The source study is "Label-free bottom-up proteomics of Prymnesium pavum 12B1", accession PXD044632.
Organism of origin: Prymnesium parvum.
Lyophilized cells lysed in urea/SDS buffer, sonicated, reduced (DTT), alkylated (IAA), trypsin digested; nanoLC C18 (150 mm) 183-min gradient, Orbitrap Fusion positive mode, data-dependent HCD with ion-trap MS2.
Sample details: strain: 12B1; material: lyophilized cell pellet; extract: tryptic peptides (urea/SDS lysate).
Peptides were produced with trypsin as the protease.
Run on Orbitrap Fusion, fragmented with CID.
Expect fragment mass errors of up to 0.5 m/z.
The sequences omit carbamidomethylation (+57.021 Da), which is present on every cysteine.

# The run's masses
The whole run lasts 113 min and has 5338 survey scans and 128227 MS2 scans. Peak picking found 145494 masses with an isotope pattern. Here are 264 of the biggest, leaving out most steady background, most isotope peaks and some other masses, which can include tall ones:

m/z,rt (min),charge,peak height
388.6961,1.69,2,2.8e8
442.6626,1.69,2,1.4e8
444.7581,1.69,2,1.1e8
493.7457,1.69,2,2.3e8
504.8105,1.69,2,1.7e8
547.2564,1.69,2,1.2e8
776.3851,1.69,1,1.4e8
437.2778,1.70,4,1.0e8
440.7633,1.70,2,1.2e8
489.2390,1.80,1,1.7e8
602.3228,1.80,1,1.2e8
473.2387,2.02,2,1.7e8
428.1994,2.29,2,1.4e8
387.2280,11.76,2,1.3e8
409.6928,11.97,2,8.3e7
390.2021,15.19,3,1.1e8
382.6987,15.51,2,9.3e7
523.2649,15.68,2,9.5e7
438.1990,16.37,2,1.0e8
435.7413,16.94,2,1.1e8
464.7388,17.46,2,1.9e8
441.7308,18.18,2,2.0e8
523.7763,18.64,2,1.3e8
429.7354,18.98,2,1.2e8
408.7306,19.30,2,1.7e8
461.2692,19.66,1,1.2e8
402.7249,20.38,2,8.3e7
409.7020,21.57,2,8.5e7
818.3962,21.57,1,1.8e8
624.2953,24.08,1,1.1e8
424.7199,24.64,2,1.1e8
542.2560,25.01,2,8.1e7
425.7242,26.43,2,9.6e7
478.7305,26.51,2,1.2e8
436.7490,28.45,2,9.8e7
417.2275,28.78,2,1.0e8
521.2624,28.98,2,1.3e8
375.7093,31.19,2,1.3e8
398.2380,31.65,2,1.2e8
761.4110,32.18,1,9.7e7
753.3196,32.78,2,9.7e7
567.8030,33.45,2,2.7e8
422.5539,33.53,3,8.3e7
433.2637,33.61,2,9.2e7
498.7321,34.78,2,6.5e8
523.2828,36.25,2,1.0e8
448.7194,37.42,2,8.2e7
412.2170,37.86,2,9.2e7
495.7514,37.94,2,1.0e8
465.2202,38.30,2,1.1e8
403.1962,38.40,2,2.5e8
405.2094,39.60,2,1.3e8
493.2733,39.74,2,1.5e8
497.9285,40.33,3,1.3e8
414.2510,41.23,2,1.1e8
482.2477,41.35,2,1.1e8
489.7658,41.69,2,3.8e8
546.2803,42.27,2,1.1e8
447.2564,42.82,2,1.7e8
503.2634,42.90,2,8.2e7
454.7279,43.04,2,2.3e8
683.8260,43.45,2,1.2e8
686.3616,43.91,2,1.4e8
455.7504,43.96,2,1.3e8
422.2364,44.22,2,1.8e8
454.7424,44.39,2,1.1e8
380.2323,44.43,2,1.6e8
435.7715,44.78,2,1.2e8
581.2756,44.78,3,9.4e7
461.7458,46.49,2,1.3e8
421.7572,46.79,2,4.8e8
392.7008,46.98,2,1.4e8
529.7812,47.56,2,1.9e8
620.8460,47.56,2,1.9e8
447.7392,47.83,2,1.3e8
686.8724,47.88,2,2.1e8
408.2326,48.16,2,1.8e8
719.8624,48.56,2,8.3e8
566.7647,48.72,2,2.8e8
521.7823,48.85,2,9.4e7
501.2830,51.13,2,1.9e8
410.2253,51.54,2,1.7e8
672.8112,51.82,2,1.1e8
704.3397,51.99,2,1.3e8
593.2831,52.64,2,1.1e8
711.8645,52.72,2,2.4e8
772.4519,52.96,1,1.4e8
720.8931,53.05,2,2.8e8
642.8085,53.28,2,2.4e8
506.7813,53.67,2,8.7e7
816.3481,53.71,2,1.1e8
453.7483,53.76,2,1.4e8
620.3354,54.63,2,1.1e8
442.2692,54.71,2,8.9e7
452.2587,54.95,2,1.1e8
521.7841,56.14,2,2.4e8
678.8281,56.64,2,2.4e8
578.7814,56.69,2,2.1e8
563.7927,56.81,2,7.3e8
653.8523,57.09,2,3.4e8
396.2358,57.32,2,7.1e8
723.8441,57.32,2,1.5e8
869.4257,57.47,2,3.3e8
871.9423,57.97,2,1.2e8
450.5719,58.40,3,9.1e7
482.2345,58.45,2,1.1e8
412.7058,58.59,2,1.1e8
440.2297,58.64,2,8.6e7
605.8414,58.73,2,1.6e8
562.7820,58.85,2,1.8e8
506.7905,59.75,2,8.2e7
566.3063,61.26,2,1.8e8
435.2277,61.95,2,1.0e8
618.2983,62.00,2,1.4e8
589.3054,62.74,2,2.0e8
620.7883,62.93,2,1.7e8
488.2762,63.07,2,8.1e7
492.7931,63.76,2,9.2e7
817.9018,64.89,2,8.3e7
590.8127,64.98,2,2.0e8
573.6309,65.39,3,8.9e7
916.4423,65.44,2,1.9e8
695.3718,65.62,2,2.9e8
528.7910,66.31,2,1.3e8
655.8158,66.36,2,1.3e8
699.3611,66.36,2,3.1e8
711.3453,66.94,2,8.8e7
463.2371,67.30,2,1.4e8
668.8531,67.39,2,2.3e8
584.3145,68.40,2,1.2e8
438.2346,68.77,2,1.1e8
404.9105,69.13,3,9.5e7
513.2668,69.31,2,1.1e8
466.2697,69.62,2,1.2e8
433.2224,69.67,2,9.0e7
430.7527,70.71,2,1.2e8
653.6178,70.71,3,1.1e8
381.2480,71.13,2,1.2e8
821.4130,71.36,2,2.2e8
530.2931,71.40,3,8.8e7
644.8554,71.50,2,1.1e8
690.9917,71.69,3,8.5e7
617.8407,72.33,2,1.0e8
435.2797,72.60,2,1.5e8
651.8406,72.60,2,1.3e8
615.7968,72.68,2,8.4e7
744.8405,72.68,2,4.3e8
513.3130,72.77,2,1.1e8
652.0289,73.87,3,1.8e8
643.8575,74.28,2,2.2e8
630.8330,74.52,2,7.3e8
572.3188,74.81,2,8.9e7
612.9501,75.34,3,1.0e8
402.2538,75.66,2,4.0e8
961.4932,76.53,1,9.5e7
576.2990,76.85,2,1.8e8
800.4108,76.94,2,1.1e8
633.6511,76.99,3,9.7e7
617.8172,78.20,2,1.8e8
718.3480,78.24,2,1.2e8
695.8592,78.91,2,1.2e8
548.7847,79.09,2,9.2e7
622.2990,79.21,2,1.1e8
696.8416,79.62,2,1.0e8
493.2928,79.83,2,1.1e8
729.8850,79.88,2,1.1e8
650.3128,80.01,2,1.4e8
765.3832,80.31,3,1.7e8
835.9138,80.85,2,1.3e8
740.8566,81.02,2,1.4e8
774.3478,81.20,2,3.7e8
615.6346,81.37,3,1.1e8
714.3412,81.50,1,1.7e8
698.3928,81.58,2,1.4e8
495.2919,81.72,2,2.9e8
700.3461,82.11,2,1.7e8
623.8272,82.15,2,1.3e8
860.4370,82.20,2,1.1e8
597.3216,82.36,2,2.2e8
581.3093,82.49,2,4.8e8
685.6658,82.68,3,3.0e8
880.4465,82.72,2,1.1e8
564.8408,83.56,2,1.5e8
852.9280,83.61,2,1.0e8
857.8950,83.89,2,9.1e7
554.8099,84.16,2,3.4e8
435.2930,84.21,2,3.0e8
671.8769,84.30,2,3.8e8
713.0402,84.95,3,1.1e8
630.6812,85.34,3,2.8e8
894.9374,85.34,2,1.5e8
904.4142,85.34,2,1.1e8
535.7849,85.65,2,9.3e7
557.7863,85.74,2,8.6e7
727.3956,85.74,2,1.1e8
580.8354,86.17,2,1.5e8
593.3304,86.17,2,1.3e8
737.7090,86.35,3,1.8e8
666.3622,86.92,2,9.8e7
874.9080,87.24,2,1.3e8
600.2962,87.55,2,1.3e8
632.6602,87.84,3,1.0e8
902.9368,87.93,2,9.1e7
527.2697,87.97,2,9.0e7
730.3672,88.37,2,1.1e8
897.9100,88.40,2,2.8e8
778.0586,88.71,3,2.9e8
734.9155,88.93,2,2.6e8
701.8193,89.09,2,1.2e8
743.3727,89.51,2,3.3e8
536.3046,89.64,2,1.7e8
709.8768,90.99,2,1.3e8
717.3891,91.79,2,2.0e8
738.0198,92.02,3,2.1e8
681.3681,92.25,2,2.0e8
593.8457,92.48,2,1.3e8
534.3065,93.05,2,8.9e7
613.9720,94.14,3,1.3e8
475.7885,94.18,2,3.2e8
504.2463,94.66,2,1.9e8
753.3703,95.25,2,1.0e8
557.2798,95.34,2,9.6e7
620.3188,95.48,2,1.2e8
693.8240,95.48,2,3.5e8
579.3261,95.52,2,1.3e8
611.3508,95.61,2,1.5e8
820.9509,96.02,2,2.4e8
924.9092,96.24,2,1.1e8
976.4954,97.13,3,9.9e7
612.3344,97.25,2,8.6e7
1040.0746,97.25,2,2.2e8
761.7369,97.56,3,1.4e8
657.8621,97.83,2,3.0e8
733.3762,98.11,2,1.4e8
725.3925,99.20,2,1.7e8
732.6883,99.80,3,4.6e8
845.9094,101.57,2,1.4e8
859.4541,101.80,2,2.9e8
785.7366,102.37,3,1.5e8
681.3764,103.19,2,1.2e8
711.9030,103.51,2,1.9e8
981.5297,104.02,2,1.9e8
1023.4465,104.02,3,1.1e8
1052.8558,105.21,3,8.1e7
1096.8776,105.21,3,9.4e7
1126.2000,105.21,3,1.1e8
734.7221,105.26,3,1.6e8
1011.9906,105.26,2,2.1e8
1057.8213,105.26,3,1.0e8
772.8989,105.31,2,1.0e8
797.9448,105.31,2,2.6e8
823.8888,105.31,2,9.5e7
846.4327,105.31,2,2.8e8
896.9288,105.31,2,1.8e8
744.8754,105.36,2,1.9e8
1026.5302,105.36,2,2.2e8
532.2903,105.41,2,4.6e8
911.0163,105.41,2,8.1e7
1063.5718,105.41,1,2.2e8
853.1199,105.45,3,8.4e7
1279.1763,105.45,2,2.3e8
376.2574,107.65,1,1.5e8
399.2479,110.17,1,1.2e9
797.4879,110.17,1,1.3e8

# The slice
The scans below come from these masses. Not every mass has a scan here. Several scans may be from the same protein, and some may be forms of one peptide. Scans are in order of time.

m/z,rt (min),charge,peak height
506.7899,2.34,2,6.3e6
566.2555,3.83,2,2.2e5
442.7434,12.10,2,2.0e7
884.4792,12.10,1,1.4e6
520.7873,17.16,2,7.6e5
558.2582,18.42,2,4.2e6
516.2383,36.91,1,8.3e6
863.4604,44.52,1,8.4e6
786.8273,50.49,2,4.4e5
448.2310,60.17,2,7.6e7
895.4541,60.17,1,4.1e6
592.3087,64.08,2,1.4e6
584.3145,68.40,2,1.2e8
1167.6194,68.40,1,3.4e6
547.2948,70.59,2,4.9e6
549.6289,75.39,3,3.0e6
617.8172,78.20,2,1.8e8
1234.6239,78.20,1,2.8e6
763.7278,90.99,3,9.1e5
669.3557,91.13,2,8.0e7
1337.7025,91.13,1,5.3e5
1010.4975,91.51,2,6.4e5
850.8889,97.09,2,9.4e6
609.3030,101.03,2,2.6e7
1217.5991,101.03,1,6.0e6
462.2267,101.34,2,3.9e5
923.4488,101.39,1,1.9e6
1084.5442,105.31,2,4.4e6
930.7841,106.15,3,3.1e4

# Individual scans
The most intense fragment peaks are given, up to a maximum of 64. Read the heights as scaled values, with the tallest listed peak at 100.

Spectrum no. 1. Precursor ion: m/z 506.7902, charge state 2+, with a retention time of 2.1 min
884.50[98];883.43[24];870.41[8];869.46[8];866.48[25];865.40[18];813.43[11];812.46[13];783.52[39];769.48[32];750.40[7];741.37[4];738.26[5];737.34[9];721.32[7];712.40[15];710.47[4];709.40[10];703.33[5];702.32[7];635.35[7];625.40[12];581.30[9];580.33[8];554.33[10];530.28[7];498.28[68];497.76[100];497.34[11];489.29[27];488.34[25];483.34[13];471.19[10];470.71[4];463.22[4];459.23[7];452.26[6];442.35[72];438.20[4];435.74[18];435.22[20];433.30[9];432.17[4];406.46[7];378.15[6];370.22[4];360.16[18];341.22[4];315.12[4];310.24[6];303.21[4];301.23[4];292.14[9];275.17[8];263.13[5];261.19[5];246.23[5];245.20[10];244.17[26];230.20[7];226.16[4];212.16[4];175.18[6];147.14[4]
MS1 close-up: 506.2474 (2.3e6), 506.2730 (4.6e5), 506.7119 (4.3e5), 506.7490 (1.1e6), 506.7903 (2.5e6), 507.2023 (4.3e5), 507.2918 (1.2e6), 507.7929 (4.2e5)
Interpretation: KTASAAPAAPK
Confidence: 0.99
Protein: Uncharacterized protein (AB1Y20_013992, A0AB34IHB8)
Peak identities: 147.14 is y1; 244.17 is y2; 315.12 is y3; 483.34 is y5; 554.33 is y6; 625.40 is y7; 712.40 is y8; 783.52 is y9; 884.50 is y10; 230.20 is b2; 301.23 is b3; 459.23 is b5; 530.28 is b6; 769.48 is b9; 866.48 is b10; 226.16 is y2-H2O; 212.16 is b2-H2O; 370.22 is b4-H2O; 360.16 is a4; 497.76 is precursor-H2O^2+

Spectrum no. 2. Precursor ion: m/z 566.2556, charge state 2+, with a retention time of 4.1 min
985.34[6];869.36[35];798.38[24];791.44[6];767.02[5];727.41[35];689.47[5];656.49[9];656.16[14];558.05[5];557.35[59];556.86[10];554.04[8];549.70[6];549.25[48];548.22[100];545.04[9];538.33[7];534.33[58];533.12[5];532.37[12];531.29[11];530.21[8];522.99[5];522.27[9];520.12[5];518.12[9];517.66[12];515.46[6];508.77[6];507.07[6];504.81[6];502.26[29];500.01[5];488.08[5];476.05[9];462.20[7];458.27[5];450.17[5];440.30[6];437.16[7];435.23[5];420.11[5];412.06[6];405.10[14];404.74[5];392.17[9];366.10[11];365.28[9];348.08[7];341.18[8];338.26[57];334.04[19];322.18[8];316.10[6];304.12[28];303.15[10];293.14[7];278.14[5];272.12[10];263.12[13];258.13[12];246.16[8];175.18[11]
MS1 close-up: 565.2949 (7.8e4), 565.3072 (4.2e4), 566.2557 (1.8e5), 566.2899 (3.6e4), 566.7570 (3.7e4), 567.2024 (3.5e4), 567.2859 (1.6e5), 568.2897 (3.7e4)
Interpretation: DM(+15.99)AAASEHGVK
Confidence: 0.99
Protein: UV excision repair protein RAD23 (AB1Y20_000544, A0AB34K5L8)
Peak identities: 246.16 is y2; 303.15 is y3; 440.30 is y4; 656.16 is y6; 727.41 is y7; 798.38 is y8; 869.36 is y9; 435.23 is y9^2+; 508.77 is y10^2+; 263.12 is b2; 334.04 is b3; 405.10 is b4; 476.05 is b5; 985.34 is b10; 316.10 is b3-H2O; 458.27 is b5-H2O; 557.35 is precursor-H2O^2+

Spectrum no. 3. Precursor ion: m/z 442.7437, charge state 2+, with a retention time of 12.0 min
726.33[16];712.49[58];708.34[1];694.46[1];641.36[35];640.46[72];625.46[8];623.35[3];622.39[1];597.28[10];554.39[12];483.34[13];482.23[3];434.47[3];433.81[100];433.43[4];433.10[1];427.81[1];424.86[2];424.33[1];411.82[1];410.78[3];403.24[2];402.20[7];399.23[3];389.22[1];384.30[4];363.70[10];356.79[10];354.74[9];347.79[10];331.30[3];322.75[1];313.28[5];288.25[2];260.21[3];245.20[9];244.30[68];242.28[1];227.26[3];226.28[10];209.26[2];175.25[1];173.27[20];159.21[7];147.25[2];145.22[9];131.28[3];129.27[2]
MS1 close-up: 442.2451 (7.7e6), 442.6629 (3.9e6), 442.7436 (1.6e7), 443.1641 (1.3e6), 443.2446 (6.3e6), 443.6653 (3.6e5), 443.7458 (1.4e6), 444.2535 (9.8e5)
Against scan 1, the neutral mass is about 128.09 Da lighter. Shared peaks include scan 1's y2, y5, y6, y7 and y8. Shifted by that mass: scan 1's b3 to 173.27 (b2 here), b5 to 331.30 (b4 here), b6 to 402.20 (b5 here).
Interpretation: TASAAPAAPK
Confidence: 0.99
Protein: Uncharacterized protein (AB1Y20_013992, A0AB34IHB8)
Peak identities: 244.30 is y2; 483.34 is y5; 554.39 is y6; 625.46 is y7; 712.49 is y8; 356.79 is y8^2+; 173.27 is b2; 260.21 is b3; 331.30 is b4; 402.20 is b5; 226.28 is y2-H2O; 347.79 is y8-H2O^2+; 384.30 is b5-H2O; 623.35 is b8-H2O; 145.22 is a2; 433.81 is precursor-H2O^2+; 403.24 is b5 iso1

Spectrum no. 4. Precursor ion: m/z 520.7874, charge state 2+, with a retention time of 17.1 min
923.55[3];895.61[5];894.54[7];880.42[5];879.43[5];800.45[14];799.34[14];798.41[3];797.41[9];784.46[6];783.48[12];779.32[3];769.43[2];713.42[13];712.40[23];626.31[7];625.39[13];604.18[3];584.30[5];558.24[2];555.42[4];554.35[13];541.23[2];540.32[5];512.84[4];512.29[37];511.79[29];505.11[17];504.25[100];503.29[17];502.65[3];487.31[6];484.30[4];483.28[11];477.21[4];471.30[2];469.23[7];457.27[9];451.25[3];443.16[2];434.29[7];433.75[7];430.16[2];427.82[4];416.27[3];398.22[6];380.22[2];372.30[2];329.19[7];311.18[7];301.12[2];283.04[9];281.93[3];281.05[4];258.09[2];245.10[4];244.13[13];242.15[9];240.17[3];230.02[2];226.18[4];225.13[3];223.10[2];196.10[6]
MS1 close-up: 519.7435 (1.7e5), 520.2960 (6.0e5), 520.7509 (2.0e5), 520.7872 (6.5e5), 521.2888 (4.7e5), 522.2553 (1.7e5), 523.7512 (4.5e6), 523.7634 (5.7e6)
Compared with scan 1, the neutral mass is about 27.99 Da heavier. The peaks in common include that scan's y2, y5, y6, y7, y8 and y9. Moved by the same mass: that scan's b2 to 258.09, b3 to 329.19, b5 to 487.31, b6 to 558.24, b9 to 797.41.
Interpretation: (+27.99)-KTASAAPAAPK
Confidence: 0.70
Also possible: K(+27.99)TASAAPAAPK - 0.15; KT(+27.99)ASAAPAAPK - 0.05
These differ only in where the modification sits.
Protein: Uncharacterized protein (AB1Y20_013992, A0AB34IHB8)
Peak identities, taking the likeliest candidate: 244.13 is y2; 483.28 is y5; 242.15 is y5^2+; 554.35 is y6; 625.39 is y7; 712.40 is y8; 783.48 is y9; 258.09 is b2; 329.19 is b3; 416.27 is b4; 487.31 is b5; 558.24 is b6; 797.41 is b9; 894.54 is b10; 226.18 is y2-H2O; 240.17 is b2-H2O; 311.18 is b3-H2O; 398.22 is b4-H2O; 469.23 is b5-H2O; 540.32 is b6-H2O; 779.32 is b9-H2O; 301.12 is a3; 769.43 is a9; 512.29 is precursor-H2O^2+; 484.30 is y5 iso1; 555.42 is y6 iso1; 626.31 is y7 iso1; 713.42 is y8 iso1; 784.46 is y9 iso1; 798.41 is b9 iso1; 895.61 is b10 iso1

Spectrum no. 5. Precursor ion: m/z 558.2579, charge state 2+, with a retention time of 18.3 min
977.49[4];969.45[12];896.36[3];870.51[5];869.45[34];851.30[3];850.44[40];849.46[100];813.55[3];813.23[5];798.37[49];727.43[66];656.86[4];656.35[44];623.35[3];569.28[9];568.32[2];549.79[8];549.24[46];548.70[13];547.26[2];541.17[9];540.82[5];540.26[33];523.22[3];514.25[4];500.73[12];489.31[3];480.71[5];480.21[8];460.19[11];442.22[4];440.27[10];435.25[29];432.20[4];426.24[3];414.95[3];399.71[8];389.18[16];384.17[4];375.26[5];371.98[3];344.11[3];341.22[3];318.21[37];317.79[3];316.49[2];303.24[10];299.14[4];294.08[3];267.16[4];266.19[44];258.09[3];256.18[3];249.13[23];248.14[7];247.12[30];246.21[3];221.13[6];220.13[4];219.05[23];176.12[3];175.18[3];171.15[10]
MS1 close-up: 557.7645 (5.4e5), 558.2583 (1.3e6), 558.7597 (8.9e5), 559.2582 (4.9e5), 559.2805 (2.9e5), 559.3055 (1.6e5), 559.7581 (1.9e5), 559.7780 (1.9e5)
Against scan 2, the neutral mass is about 16.00 Da lighter. Recurring here: that scan's y2, y3, y4, y6, y7, y8, y9 and y9^2+. Shifted by that mass: that scan's b2 to 247.12, b3 to 318.21, b4 to 389.18, b5 to 460.19, b10 to 969.45.
Interpretation: DMAAASEHGVK
Confidence: 0.99
Protein: UV excision repair protein RAD23 (AB1Y20_000544, A0AB34K5L8)
Peak identities: 246.21 is y2; 303.24 is y3; 440.27 is y4; 569.28 is y5; 656.35 is y6; 727.43 is y7; 798.37 is y8; 399.71 is y8^2+; 869.45 is y9; 435.25 is y9^2+; 500.73 is y10^2+; 247.12 is b2; 318.21 is b3; 389.18 is b4; 460.19 is b5; 547.26 is b6; 813.23 is b8; 969.45 is b10; 442.22 is b5-H2O; 219.05 is a2; 432.20 is a5; 549.24 is precursor-H2O^2+; 870.51 is y9 iso1

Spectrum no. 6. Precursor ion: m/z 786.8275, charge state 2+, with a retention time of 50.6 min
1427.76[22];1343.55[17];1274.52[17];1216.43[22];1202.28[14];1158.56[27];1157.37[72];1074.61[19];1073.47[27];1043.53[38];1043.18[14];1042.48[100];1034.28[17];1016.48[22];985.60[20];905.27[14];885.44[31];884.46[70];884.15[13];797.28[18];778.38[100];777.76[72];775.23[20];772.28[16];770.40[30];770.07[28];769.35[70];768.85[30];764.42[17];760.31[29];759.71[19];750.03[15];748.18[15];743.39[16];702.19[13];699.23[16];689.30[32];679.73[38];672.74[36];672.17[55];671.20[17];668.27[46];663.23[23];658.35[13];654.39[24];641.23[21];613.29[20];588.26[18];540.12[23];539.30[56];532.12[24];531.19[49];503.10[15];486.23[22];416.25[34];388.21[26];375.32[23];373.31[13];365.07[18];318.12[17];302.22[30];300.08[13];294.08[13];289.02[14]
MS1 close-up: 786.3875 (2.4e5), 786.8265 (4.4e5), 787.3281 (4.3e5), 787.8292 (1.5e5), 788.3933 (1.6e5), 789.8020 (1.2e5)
Interpretation: TGAWDGTSEESYNR
Confidence: 0.99
Protein: Uncharacterized protein (AB1Y20_003894, A0AB34J547)
Peak identities: 539.30 is y4; 668.27 is y5; 797.28 is y6; 884.46 is y7; 1042.48 is y9; 1157.37 is y10; 1343.55 is y11; 672.17 is y11^2+; 416.25 is b4; 531.19 is b5; 588.26 is b6; 689.30 is b7; 905.27 is b9; 1034.28 is b10; 1016.48 is b10-H2O; 388.21 is a4; 777.76 is precursor-H2O^2+; 540.12 is y4 iso1; 885.44 is y7 iso1; 1158.56 is y10 iso1

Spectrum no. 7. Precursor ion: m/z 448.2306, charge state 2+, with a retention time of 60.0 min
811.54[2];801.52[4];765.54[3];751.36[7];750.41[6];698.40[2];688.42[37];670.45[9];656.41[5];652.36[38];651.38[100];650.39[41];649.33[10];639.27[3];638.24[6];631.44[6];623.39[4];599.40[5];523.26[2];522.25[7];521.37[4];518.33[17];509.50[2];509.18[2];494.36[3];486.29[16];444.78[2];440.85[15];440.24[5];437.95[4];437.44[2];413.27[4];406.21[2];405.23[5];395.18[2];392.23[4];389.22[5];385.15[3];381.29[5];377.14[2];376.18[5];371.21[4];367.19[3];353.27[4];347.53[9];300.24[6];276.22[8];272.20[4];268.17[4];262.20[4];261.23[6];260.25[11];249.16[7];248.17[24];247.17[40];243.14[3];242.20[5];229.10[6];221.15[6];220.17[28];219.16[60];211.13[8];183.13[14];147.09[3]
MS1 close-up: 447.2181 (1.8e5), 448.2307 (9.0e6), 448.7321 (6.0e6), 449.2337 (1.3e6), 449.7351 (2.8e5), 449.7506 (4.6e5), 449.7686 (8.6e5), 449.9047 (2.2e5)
Interpretation: FVEMEIK
Confidence: 0.95
Protein: Uncharacterized protein (AB1Y20_013992, A0AB34IHB8)
Peak identities: 147.09 is y1; 260.25 is y2; 389.22 is y3; 649.33 is y5; 247.17 is b2; 376.18 is b3; 242.20 is y2-H2O; 371.21 is y3-H2O; 229.10 is b2-H2O; 219.16 is a2

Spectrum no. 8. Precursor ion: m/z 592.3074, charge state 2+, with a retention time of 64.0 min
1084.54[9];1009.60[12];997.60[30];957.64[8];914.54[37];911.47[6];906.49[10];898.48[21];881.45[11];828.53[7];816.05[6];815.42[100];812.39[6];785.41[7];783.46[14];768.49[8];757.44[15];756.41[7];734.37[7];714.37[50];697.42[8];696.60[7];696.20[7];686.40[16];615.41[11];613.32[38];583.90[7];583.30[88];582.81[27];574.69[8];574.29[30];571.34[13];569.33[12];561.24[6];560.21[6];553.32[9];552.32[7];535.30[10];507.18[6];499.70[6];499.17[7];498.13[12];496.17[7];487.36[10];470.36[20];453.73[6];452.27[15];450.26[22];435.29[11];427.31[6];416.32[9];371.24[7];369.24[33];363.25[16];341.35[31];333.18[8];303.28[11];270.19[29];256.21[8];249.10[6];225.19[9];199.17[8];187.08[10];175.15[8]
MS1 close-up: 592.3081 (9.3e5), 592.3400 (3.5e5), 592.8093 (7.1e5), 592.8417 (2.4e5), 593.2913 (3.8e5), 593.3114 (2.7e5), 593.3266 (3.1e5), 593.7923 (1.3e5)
Interpretation: LGVVTTYSGMR
Confidence: 0.99
Protein: Uncharacterized protein (AB1Y20_013992, A0AB34IHB8)
Peak identities: 175.15 is y1; 363.25 is y3; 450.26 is y4; 613.32 is y5; 714.37 is y6; 815.42 is y7; 914.54 is y8; 270.19 is b3; 369.24 is b4; 470.36 is b5; 571.34 is b6; 734.37 is b7; 1009.60 is b10; 452.27 is b5-H2O; 553.32 is b6-H2O; 341.35 is a4; 583.30 is precursor-H2O^2+

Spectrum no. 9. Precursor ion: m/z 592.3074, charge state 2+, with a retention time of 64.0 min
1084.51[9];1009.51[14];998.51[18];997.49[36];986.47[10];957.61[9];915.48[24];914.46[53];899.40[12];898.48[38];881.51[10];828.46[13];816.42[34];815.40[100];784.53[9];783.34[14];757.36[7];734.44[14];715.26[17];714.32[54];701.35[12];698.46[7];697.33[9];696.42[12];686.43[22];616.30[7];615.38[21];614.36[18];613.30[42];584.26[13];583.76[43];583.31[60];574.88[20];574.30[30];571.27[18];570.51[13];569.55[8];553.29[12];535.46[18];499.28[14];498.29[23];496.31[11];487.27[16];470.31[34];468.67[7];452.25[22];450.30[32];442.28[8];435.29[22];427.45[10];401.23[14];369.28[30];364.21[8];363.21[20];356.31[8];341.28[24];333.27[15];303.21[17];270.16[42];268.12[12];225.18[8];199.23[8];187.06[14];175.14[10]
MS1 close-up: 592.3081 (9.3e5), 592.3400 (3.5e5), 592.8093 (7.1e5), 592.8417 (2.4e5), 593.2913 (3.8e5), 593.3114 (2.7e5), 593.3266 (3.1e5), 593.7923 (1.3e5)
The same precursor as scan 8 and at about the same time. The peaks in common include scan 8's b10, y1, y3, y4, y5, y6, y7 and y8.
Interpretation: LGVVTTYSGMR
Confidence: 0.99
Protein: Uncharacterized protein (AB1Y20_013992, A0AB34IHB8)
Peak identities: 175.14 is y1; 363.21 is y3; 450.30 is y4; 613.30 is y5; 714.32 is y6; 815.40 is y7; 914.46 is y8; 270.16 is b3; 369.28 is b4; 470.31 is b5; 571.27 is b6; 734.44 is b7; 1009.51 is b10; 452.25 is b5-H2O; 553.29 is b6-H2O; 341.28 is a4; 442.28 is a5; 583.31 is precursor-H2O^2+; 614.36 is y5 iso1; 715.26 is y6 iso1; 816.42 is y7 iso1; 915.48 is y8 iso1

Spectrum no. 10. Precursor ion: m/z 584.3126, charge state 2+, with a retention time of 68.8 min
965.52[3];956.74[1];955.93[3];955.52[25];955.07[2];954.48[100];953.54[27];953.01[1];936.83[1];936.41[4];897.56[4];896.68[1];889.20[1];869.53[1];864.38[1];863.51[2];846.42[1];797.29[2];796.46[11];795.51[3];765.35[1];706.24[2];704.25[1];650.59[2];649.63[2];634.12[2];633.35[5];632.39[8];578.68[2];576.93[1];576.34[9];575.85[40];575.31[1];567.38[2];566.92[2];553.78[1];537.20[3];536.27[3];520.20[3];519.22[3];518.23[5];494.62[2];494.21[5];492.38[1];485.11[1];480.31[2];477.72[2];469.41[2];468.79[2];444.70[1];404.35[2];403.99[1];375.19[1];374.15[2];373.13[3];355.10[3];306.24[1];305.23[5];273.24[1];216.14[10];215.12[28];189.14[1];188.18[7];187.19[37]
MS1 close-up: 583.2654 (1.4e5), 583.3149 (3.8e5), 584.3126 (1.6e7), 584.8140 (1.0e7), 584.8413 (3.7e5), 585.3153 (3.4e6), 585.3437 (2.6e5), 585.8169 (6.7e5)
Interpretation: TIGTYIDVTGK
Confidence: 0.99
Protein: Uncharacterized protein (AB1Y20_013992, A0AB34IHB8)
Peak identities: 305.23 is y3; 632.39 is y6; 795.51 is y7; 953.54 is y9; 215.12 is b2; 373.13 is b4; 536.27 is b5; 355.10 is b4-H2O; 518.23 is b5-H2O; 187.19 is a2

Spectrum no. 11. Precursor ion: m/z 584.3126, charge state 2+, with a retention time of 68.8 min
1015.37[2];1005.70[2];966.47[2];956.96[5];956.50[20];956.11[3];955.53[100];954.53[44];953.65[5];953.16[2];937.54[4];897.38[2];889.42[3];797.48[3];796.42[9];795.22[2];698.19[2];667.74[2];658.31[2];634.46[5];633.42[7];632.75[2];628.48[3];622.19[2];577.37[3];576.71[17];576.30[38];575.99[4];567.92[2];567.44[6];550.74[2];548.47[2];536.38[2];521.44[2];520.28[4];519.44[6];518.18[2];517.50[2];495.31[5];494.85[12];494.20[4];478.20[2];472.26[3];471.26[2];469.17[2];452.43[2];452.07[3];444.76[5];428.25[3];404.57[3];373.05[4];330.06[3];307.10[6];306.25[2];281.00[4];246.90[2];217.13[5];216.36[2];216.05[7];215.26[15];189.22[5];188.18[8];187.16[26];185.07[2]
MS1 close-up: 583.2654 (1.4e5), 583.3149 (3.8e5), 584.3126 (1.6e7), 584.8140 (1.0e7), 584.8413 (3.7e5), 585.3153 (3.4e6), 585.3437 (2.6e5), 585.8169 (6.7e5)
Same precursor as scan 10 and at about the same time. Shared peaks include that scan's b2, b5 and y9.
Interpretation: TIGTYIDVTGK
Confidence: 0.90
Protein: Uncharacterized protein (AB1Y20_013992, A0AB34IHB8)
Peak identities: 519.44 is y5; 953.65 is y9; 215.26 is b2; 536.38 is b5; 187.16 is a2 or y2-NH3; 576.30 is precursor-NH3^2+

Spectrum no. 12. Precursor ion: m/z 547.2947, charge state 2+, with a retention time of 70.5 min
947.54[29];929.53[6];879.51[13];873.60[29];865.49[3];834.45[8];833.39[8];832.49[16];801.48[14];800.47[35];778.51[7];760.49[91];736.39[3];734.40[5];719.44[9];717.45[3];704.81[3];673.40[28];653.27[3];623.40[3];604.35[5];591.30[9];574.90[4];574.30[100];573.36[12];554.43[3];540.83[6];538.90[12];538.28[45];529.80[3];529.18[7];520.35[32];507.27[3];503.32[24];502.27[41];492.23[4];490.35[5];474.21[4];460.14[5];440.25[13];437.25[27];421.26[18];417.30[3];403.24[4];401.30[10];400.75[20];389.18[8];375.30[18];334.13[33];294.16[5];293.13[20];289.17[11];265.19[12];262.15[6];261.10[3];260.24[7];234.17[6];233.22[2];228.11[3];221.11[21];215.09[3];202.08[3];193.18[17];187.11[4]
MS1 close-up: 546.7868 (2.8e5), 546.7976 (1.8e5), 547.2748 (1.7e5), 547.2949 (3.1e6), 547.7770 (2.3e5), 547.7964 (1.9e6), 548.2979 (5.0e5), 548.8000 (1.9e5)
Interpretation: GYLSVAQDIK
Confidence: 0.99
Protein: Uncharacterized protein (AB1Y20_013992, A0AB34IHB8)
Peak identities: 260.24 is y2; 375.30 is y3; 503.32 is y4; 574.30 is y5; 673.40 is y6; 760.49 is y7; 873.60 is y8; 437.25 is y8^2+; 221.11 is b2; 334.13 is b3; 421.26 is b4; 520.35 is b5; 591.30 is b6; 719.44 is b7; 834.45 is b8; 947.54 is b9; 403.24 is b4-H2O; 502.27 is b5-H2O; 573.36 is b6-H2O; 929.53 is b9-H2O; 193.18 is a2; 538.28 is precursor-H2O^2+

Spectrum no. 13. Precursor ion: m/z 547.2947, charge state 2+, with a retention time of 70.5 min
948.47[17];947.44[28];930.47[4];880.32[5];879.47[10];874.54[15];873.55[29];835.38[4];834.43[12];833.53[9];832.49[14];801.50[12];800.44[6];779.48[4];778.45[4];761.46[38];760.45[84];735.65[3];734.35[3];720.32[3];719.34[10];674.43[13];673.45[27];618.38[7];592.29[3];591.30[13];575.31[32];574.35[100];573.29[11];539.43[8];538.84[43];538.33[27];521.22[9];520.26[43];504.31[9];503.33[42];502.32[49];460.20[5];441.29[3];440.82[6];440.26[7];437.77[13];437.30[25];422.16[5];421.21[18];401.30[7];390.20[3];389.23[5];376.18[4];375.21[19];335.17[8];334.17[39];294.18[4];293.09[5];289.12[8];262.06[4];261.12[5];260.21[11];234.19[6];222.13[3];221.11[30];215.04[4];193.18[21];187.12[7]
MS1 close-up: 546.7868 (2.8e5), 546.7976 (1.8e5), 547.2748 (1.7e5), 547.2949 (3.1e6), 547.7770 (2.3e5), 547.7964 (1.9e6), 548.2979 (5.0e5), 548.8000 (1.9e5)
The same precursor as scan 12 and at about the same time. Recurring here: scan 12's y2, y3, y4, y5, y6, y7, y8 and y8^2+.
Interpretation: GYLSVAQDIK
Confidence: 0.99
Protein: Uncharacterized protein (AB1Y20_013992, A0AB34IHB8)
Peak identities: 260.21 is y2; 375.21 is y3; 503.33 is y4; 574.35 is y5; 673.45 is y6; 760.45 is y7; 873.55 is y8; 437.30 is y8^2+; 221.11 is b2; 334.17 is b3; 421.21 is b4; 520.26 is b5; 591.30 is b6; 719.34 is b7; 834.43 is b8; 947.44 is b9; 502.32 is b5-H2O; 573.29 is b6-H2O; 930.47 is b9-NH3; 193.18 is a2; 538.33 is precursor-H2O^2+; 376.18 is y3 iso1; 422.16 is b4 iso1; 504.31 is y4 iso1; 521.22 is b5 iso1; 575.31 is y5 iso1; 592.29 is b6 iso1; 674.43 is y6 iso1; 720.32 is b7 iso1; 761.46 is y7 iso1; 835.38 is b8 iso1; 874.54 is y8 iso1; 948.47 is b9 iso1

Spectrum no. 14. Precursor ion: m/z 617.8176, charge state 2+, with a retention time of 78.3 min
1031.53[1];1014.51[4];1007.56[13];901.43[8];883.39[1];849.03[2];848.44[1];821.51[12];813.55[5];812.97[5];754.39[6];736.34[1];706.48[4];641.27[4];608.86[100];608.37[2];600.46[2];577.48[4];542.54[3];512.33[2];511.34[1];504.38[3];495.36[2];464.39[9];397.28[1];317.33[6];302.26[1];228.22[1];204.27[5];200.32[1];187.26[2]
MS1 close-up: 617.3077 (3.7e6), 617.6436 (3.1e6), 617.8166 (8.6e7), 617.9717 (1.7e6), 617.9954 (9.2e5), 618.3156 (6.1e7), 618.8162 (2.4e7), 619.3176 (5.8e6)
Interpretation: QVGEDELFLGK
Confidence: 0.99
Protein: Uncharacterized protein (AB1Y20_013992, A0AB34IHB8)
Peak identities: 204.27 is y2; 317.33 is y3; 464.39 is y4; 577.48 is y5; 706.48 is y6; 821.51 is y7; 1007.56 is y9; 504.38 is y9^2+; 228.22 is b2; 397.28 is b4-NH3; 511.34 is b5-H2O; 641.27 is b6-NH3; 754.39 is b7-NH3; 901.43 is b8-NH3; 1014.51 is b9-NH3; 608.86 is precursor-H2O^2+

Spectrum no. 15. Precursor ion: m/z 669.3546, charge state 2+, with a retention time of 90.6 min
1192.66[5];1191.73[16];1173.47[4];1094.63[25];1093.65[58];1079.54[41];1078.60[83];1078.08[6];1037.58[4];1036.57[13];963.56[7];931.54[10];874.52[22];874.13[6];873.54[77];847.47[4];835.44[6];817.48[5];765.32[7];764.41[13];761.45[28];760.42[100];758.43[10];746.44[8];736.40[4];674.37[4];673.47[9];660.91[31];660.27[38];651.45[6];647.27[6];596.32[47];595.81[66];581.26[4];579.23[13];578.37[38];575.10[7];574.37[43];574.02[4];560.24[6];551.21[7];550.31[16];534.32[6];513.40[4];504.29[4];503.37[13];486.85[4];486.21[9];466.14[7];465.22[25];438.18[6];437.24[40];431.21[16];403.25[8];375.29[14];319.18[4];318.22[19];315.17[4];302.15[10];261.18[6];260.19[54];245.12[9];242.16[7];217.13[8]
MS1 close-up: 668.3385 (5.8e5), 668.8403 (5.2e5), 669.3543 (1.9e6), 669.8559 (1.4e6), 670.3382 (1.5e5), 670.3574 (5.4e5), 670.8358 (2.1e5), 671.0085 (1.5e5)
Against scan 12, this peptide measures about 244.12 Da heavier. Shared peaks include that scan's y2, y3, y4, y5, y6, y7 and y8. Shifted by that mass: scan 12's b2 to 465.22 (b4 here), b3 to 578.37 (b5 here), b5 to 764.41 (b7 here), b6 to 835.44 (b8 here), b7 to 963.56 (b9 here).
Interpretation: FPGYLSVAQDIK
Confidence: 0.99
Protein: Uncharacterized protein (AB1Y20_013992, A0AB34IHB8)
Peak identities: 260.19 is y2; 375.29 is y3; 503.37 is y4; 574.37 is y5; 673.47 is y6; 760.42 is y7; 873.54 is y8; 1036.57 is y9; 1093.65 is y10; 595.81 is y11^2+; 245.12 is b2; 302.15 is b3; 465.22 is b4; 578.37 is b5; 764.41 is b7; 835.44 is b8; 963.56 is b9; 1078.60 is b10; 1191.73 is b11; 242.16 is y2-H2O; 486.21 is y4-NH3; 560.24 is b5-H2O; 746.44 is b7-H2O; 817.48 is b8-H2O; 217.13 is a2; 550.31 is a5; 437.24 is y8^2+ or a4; 660.27 is precursor-H2O^2+; 466.14 is b4 iso1; 504.29 is y4 iso1; 579.23 is b5 iso1; 674.37 is y6 iso1; 761.45 is y7 iso1; 765.32 is b7 iso1; 1037.58 is y9 iso1; 1079.54 is b10 iso1; 1094.63 is y10 iso1; 1192.66 is b11 iso1

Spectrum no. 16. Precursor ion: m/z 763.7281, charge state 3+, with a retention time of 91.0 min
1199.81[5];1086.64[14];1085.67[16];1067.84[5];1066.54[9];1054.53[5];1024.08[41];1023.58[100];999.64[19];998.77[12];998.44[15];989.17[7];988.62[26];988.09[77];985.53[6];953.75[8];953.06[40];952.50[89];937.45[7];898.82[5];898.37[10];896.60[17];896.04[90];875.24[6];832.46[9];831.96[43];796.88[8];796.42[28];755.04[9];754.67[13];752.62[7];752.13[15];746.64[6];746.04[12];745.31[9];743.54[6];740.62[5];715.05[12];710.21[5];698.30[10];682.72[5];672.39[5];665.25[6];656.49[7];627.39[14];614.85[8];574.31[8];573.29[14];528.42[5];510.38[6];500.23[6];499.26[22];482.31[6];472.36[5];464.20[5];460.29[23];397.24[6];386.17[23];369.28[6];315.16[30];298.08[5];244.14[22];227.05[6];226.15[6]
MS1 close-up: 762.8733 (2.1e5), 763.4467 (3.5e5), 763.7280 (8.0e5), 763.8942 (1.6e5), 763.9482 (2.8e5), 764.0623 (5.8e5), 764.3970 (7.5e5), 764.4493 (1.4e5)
Interpretation: DQAALQAYVTGLQTSDPNKLR
Confidence: 0.90
Protein: UV excision repair protein RAD23 (AB1Y20_000544, A0AB34K5L8)
Peak identities: 627.39 is y5; 614.85 is y11^2+; 715.05 is y13^2+; 796.42 is y14^2+; 896.04 is y16^2+; 952.50 is y17^2+; 988.09 is y18^2+; 1023.58 is y19^2+; 244.14 is b2; 315.16 is b3; 386.17 is b4; 499.26 is b5; 698.30 is b7; 937.45 is b18^2+; 656.49 is y12-H2O^2+; 226.15 is b2-H2O; 298.08 is b3-NH3; 482.31 is b5-NH3; 831.96 is y15^2+ or b16^2+; 500.23 is b5 iso1

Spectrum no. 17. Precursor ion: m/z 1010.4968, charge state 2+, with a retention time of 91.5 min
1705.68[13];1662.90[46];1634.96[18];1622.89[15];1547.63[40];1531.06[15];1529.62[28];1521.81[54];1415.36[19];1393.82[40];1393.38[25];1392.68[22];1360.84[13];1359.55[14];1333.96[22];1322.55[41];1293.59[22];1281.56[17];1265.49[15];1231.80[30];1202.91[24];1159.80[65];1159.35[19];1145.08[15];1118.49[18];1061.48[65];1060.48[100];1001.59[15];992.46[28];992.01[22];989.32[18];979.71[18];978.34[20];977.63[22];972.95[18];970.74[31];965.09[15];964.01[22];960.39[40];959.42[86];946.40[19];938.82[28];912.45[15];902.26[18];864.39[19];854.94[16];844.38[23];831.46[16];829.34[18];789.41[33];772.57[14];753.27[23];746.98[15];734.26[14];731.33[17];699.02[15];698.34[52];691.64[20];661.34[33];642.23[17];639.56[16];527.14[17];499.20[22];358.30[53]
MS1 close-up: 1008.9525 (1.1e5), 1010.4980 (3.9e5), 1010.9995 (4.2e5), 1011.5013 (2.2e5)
Compared with scan 16, the neutral mass is about 269.18 Da lighter. Recurring here: scan 16's b5 and b7. Shifted by that mass: that scan's y5 to 358.30 (y3 here).
Interpretation: DQAALQAYVTGLQTSDPNK
Confidence: 0.99
Protein: UV excision repair protein RAD23 (AB1Y20_000544, A0AB34K5L8)
Peak identities: 358.30 is y3; 661.34 is y6; 789.41 is y7; 902.26 is y8; 959.42 is y9; 1060.48 is y10; 1159.80 is y11; 1322.55 is y12; 1393.82 is y13; 1521.81 is y14; 1634.96 is y15; 1705.68 is y16; 499.20 is b5; 698.34 is b7; 1118.49 is b11; 1231.80 is b12; 1359.55 is b13; 1547.63 is b15; 1662.90 is b16; 844.38 is b8-NH3; 1529.62 is b15-H2O; 1001.59 is precursor-H2O^2+

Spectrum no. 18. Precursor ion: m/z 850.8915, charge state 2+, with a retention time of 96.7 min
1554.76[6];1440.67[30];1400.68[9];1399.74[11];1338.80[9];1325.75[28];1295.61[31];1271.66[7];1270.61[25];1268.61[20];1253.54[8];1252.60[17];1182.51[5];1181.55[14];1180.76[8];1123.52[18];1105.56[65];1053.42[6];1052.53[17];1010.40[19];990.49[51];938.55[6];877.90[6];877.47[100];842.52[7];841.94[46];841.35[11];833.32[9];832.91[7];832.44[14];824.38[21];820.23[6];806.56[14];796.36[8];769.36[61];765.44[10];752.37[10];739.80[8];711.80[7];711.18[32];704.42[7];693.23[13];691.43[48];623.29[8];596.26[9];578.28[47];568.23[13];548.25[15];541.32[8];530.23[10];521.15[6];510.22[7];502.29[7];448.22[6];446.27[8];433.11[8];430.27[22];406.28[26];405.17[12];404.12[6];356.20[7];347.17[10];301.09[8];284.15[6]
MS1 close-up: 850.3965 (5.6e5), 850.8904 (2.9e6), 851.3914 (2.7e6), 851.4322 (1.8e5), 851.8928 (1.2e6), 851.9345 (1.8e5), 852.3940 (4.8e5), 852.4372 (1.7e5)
Interpretation: YPDGYDIWLGDTSAK
Confidence: 0.99
Protein: Uncharacterized protein (AB1Y20_013992, A0AB34IHB8)
Peak identities: 406.28 is y4; 521.15 is y5; 578.28 is y6; 691.43 is y7; 877.47 is y8; 990.49 is y9; 1105.56 is y10; 1268.61 is y11; 1325.75 is y12; 1440.67 is y13; 769.36 is y14^2+; 433.11 is b4; 596.26 is b5; 711.18 is b6; 824.38 is b7; 1010.40 is b8; 1123.52 is b9; 1295.61 is b11; 1554.76 is b14; 430.27 is y8-H2O^2+; 711.80 is y13-H2O^2+; 693.23 is b6-H2O; 405.17 is a4; 568.23 is a5; 796.36 is a7; 841.94 is precursor-H2O^2+

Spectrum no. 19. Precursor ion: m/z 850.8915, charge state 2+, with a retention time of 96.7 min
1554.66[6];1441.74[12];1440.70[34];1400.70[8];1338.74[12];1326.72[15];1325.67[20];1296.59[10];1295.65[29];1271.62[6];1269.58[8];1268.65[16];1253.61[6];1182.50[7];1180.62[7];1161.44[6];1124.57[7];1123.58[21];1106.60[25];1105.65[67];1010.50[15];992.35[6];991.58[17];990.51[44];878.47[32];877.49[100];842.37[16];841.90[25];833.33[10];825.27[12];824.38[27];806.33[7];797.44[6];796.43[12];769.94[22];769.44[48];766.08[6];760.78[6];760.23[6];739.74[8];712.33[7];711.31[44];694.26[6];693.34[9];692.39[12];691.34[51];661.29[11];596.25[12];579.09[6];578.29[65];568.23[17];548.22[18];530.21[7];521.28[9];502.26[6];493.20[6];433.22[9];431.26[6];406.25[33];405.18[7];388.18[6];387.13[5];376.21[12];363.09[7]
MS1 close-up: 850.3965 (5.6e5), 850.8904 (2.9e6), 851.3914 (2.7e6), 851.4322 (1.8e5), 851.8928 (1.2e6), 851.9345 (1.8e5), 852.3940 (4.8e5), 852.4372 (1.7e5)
The same precursor as scan 18 and at about the same time. Recurring here: that scan's y7, y8, y9, y10, y11, y12, y13 and y14^2+.
Interpretation: YPDGYDIWLGDTSAK
Confidence: 0.99
Protein: Uncharacterized protein (AB1Y20_013992, A0AB34IHB8)
Peak identities: 406.25 is y4; 521.28 is y5; 578.29 is y6; 691.34 is y7; 877.49 is y8; 990.51 is y9; 1105.65 is y10; 1268.65 is y11; 1325.67 is y12; 1440.70 is y13; 769.44 is y14^2+; 376.21 is b3; 433.22 is b4; 596.25 is b5; 711.31 is b6; 824.38 is b7; 1010.50 is b8; 1123.58 is b9; 1180.62 is b10; 1295.65 is b11; 1554.66 is b14; 388.18 is y4-H2O; 806.33 is b7-H2O; 405.18 is a4; 568.23 is a5; 796.43 is a7; 841.90 is precursor-H2O^2+; 579.09 is y6 iso1; 692.39 is y7 iso1; 712.33 is b6 iso1; 825.27 is b7 iso1; 878.47 is y8 iso1; 991.58 is y9 iso1; 1106.60 is y10 iso1; 1124.57 is b9 iso1; 1269.58 is y11 iso1; 1296.59 is b11 iso1; 1326.72 is y12 iso1; 1441.74 is y13 iso1

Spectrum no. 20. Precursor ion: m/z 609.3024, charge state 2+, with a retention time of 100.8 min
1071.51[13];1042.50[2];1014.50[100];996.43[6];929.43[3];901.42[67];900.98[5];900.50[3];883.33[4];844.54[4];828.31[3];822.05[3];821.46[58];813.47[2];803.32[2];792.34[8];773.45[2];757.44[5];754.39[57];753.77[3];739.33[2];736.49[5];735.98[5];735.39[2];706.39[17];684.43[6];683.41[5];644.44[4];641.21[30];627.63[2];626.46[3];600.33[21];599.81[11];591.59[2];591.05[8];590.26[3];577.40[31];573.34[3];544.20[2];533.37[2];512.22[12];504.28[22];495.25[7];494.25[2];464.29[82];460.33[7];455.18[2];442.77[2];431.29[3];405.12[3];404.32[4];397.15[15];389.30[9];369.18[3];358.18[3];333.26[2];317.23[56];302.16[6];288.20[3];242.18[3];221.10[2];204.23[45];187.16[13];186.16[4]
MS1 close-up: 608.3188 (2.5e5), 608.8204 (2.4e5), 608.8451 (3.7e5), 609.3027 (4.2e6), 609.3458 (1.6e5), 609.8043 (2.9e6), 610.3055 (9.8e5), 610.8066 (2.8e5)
Compared with scan 14, this peptide measures about 17.03 Da lighter. Recurring here: scan 14's y2, y3, y4, y5, y6, y7 and y9^2+.
Interpretation: (-17.03)-QVGEDELFLGK
Confidence: 0.99
Protein: Uncharacterized protein (AB1Y20_013992, A0AB34IHB8)
Peak identities: 204.23 is y2; 317.23 is y3; 464.29 is y4; 577.40 is y5; 706.39 is y6; 821.46 is y7; 504.28 is y9^2+; 397.15 is b4; 512.22 is b5; 641.21 is b6; 754.39 is b7; 901.42 is b8; 1014.50 is b9; 1071.51 is b10; 186.16 is y2-H2O; 187.16 is y2-NH3; 494.25 is b5-H2O; 883.33 is b8-H2O; 996.43 is b9-H2O; 369.18 is a4; 600.33 is precursor-H2O^2+

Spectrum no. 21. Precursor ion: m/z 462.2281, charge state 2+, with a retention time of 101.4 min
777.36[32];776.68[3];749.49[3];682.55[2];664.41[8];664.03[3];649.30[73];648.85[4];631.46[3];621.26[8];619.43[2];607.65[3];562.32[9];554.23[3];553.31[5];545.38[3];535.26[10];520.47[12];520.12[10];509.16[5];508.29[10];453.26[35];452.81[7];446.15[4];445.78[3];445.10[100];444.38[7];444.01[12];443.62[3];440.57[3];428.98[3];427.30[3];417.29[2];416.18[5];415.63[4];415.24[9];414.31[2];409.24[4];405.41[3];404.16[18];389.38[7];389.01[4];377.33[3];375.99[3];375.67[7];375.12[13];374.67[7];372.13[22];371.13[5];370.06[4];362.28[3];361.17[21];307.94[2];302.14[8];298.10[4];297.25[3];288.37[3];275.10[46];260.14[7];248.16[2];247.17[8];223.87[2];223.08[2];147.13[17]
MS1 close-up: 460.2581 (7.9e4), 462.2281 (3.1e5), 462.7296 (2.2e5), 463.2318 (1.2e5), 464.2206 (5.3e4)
Relative to scan 7, this peptide measures about 28.00 Da heavier. The peaks in common include scan 7's y1, y2, y3 and y5. Shifted by that mass: scan 7's b2 to 275.10, b3 to 404.16.
Interpretation: (+27.99)-FVEMEIK
Confidence: 0.90
Protein: Uncharacterized protein (AB1Y20_013992, A0AB34IHB8)
Peak identities: 147.13 is y1; 260.14 is y2; 389.38 is y3; 520.47 is y4; 649.30 is y5; 275.10 is b2; 404.16 is b3; 535.26 is b4; 664.41 is b5; 777.36 is b6; 372.13 is y3-NH3; 247.17 is a2; 453.26 is precursor-H2O^2+

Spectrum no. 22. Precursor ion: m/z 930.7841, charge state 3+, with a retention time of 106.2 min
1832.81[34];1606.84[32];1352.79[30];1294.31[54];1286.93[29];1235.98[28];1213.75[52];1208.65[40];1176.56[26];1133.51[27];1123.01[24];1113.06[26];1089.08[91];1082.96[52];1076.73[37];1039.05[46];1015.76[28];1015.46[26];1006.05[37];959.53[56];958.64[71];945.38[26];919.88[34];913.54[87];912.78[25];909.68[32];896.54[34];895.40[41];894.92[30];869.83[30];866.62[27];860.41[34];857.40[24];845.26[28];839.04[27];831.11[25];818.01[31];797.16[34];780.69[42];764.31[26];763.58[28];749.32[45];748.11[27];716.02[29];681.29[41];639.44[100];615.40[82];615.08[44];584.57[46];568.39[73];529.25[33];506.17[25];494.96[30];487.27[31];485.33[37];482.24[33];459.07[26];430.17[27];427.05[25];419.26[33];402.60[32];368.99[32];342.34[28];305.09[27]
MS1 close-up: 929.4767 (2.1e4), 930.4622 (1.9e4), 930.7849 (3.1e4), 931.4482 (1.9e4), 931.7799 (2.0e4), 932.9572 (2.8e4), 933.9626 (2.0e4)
Interpretation: AAMM(+15.99)GITGM(+15.99)VVHESLTGNPVFPIGESL
Confidence: 0.30
Also possible: AAM(+15.99)MGITGM(+15.99)VVHESLTGNPVFPIGESL - 0.25; AAM(+15.99)M(+15.99)GITGMVVHESLTGNPVFPIGESL - 0.20
These differ only in where the modification sits.
Protein: Uncharacterized protein (AB1Y20_013992, A0AB34IHB8), if the peptide is right
Peak identities, taking the likeliest candidate: 615.40 is y6; 958.64 is y9; 749.32 is b8; 681.29 is b13^2+; 780.69 is b15^2+; 1832.81 is b18; 1015.46 is b20^2+; 1286.93 is b25^2+; 1176.56 is y23-H2O^2+; 959.53 is y9 iso1

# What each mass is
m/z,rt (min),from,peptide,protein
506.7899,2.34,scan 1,KTASAAPAAPK,Uncharacterized protein (A0AB34IHB8)
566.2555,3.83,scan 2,DM(+15.99)AAASEHGVK,UV excision repair protein RAD23 (A0AB34K5L8)
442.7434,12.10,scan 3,TASAAPAAPK,Uncharacterized protein (A0AB34IHB8)
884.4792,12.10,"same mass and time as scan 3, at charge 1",TASAAPAAPK,Uncharacterized protein (A0AB34IHB8)
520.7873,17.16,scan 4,(+27.99)-KTASAAPAAPK (site uncertain),Uncharacterized protein (A0AB34IHB8)
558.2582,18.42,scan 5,DMAAASEHGVK,UV excision repair protein RAD23 (A0AB34K5L8)
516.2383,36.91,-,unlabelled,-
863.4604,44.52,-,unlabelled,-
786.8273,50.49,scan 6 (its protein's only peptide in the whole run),TGAWDGTSEESYNR,Uncharacterized protein (A0AB34J547) (rests on one peptide)
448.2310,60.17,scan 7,FVEMEIK,Uncharacterized protein (A0AB34IHB8)
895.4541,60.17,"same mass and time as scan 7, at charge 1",FVEMEIK,Uncharacterized protein (A0AB34IHB8)
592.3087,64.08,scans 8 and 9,LGVVTTYSGMR,Uncharacterized protein (A0AB34IHB8)
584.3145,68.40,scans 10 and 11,TIGTYIDVTGK,Uncharacterized protein (A0AB34IHB8)
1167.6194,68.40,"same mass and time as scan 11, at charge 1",TIGTYIDVTGK,Uncharacterized protein (A0AB34IHB8)
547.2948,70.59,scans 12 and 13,GYLSVAQDIK,Uncharacterized protein (A0AB34IHB8)
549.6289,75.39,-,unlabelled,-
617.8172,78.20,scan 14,QVGEDELFLGK,Uncharacterized protein (A0AB34IHB8)
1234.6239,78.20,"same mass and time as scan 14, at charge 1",QVGEDELFLGK,Uncharacterized protein (A0AB34IHB8)
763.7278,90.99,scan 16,DQAALQAYVTGLQTSDPNKLR,UV excision repair protein RAD23 (A0AB34K5L8)
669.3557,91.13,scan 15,FPGYLSVAQDIK,Uncharacterized protein (A0AB34IHB8)
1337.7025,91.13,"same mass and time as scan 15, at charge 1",FPGYLSVAQDIK,Uncharacterized protein (A0AB34IHB8)
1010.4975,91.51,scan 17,DQAALQAYVTGLQTSDPNK,UV excision repair protein RAD23 (A0AB34K5L8)
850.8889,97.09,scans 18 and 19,YPDGYDIWLGDTSAK,Uncharacterized protein (A0AB34IHB8)
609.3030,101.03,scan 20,(-17.03)-QVGEDELFLGK,Uncharacterized protein (A0AB34IHB8)
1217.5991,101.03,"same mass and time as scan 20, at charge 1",(-17.03)-QVGEDELFLGK,Uncharacterized protein (A0AB34IHB8)
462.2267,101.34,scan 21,(+27.99)-FVEMEIK,Uncharacterized protein (A0AB34IHB8)
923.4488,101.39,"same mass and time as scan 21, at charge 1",(+27.99)-FVEMEIK,Uncharacterized protein (A0AB34IHB8)
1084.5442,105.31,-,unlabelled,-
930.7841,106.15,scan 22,AAMM(+15.99)GITGM(+15.99)VVHESLTGNPVFPIGESL (only a guess),"Uncharacterized protein (A0AB34IHB8), if the peptide is right"

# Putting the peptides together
- Scans 1, 3, 4, 7, 8, 9, 10, 11, 12, 13, 14, 15, 18, 19, 20 and 21: 9 peptides of Uncharacterized protein (AB1Y20_013992, A0AB34IHB8). These scans cover residues 41-51, 59-69, 109-115, 125-147 and 203-228 of its 267 residues. Scan 22 may belong here too.
- Scans 2, 5, 16 and 17: 3 peptides of UV excision repair protein RAD23 (AB1Y20_000544, A0AB34K5L8). These scans cover residues 28-38 and 206-226 of its 403 residues.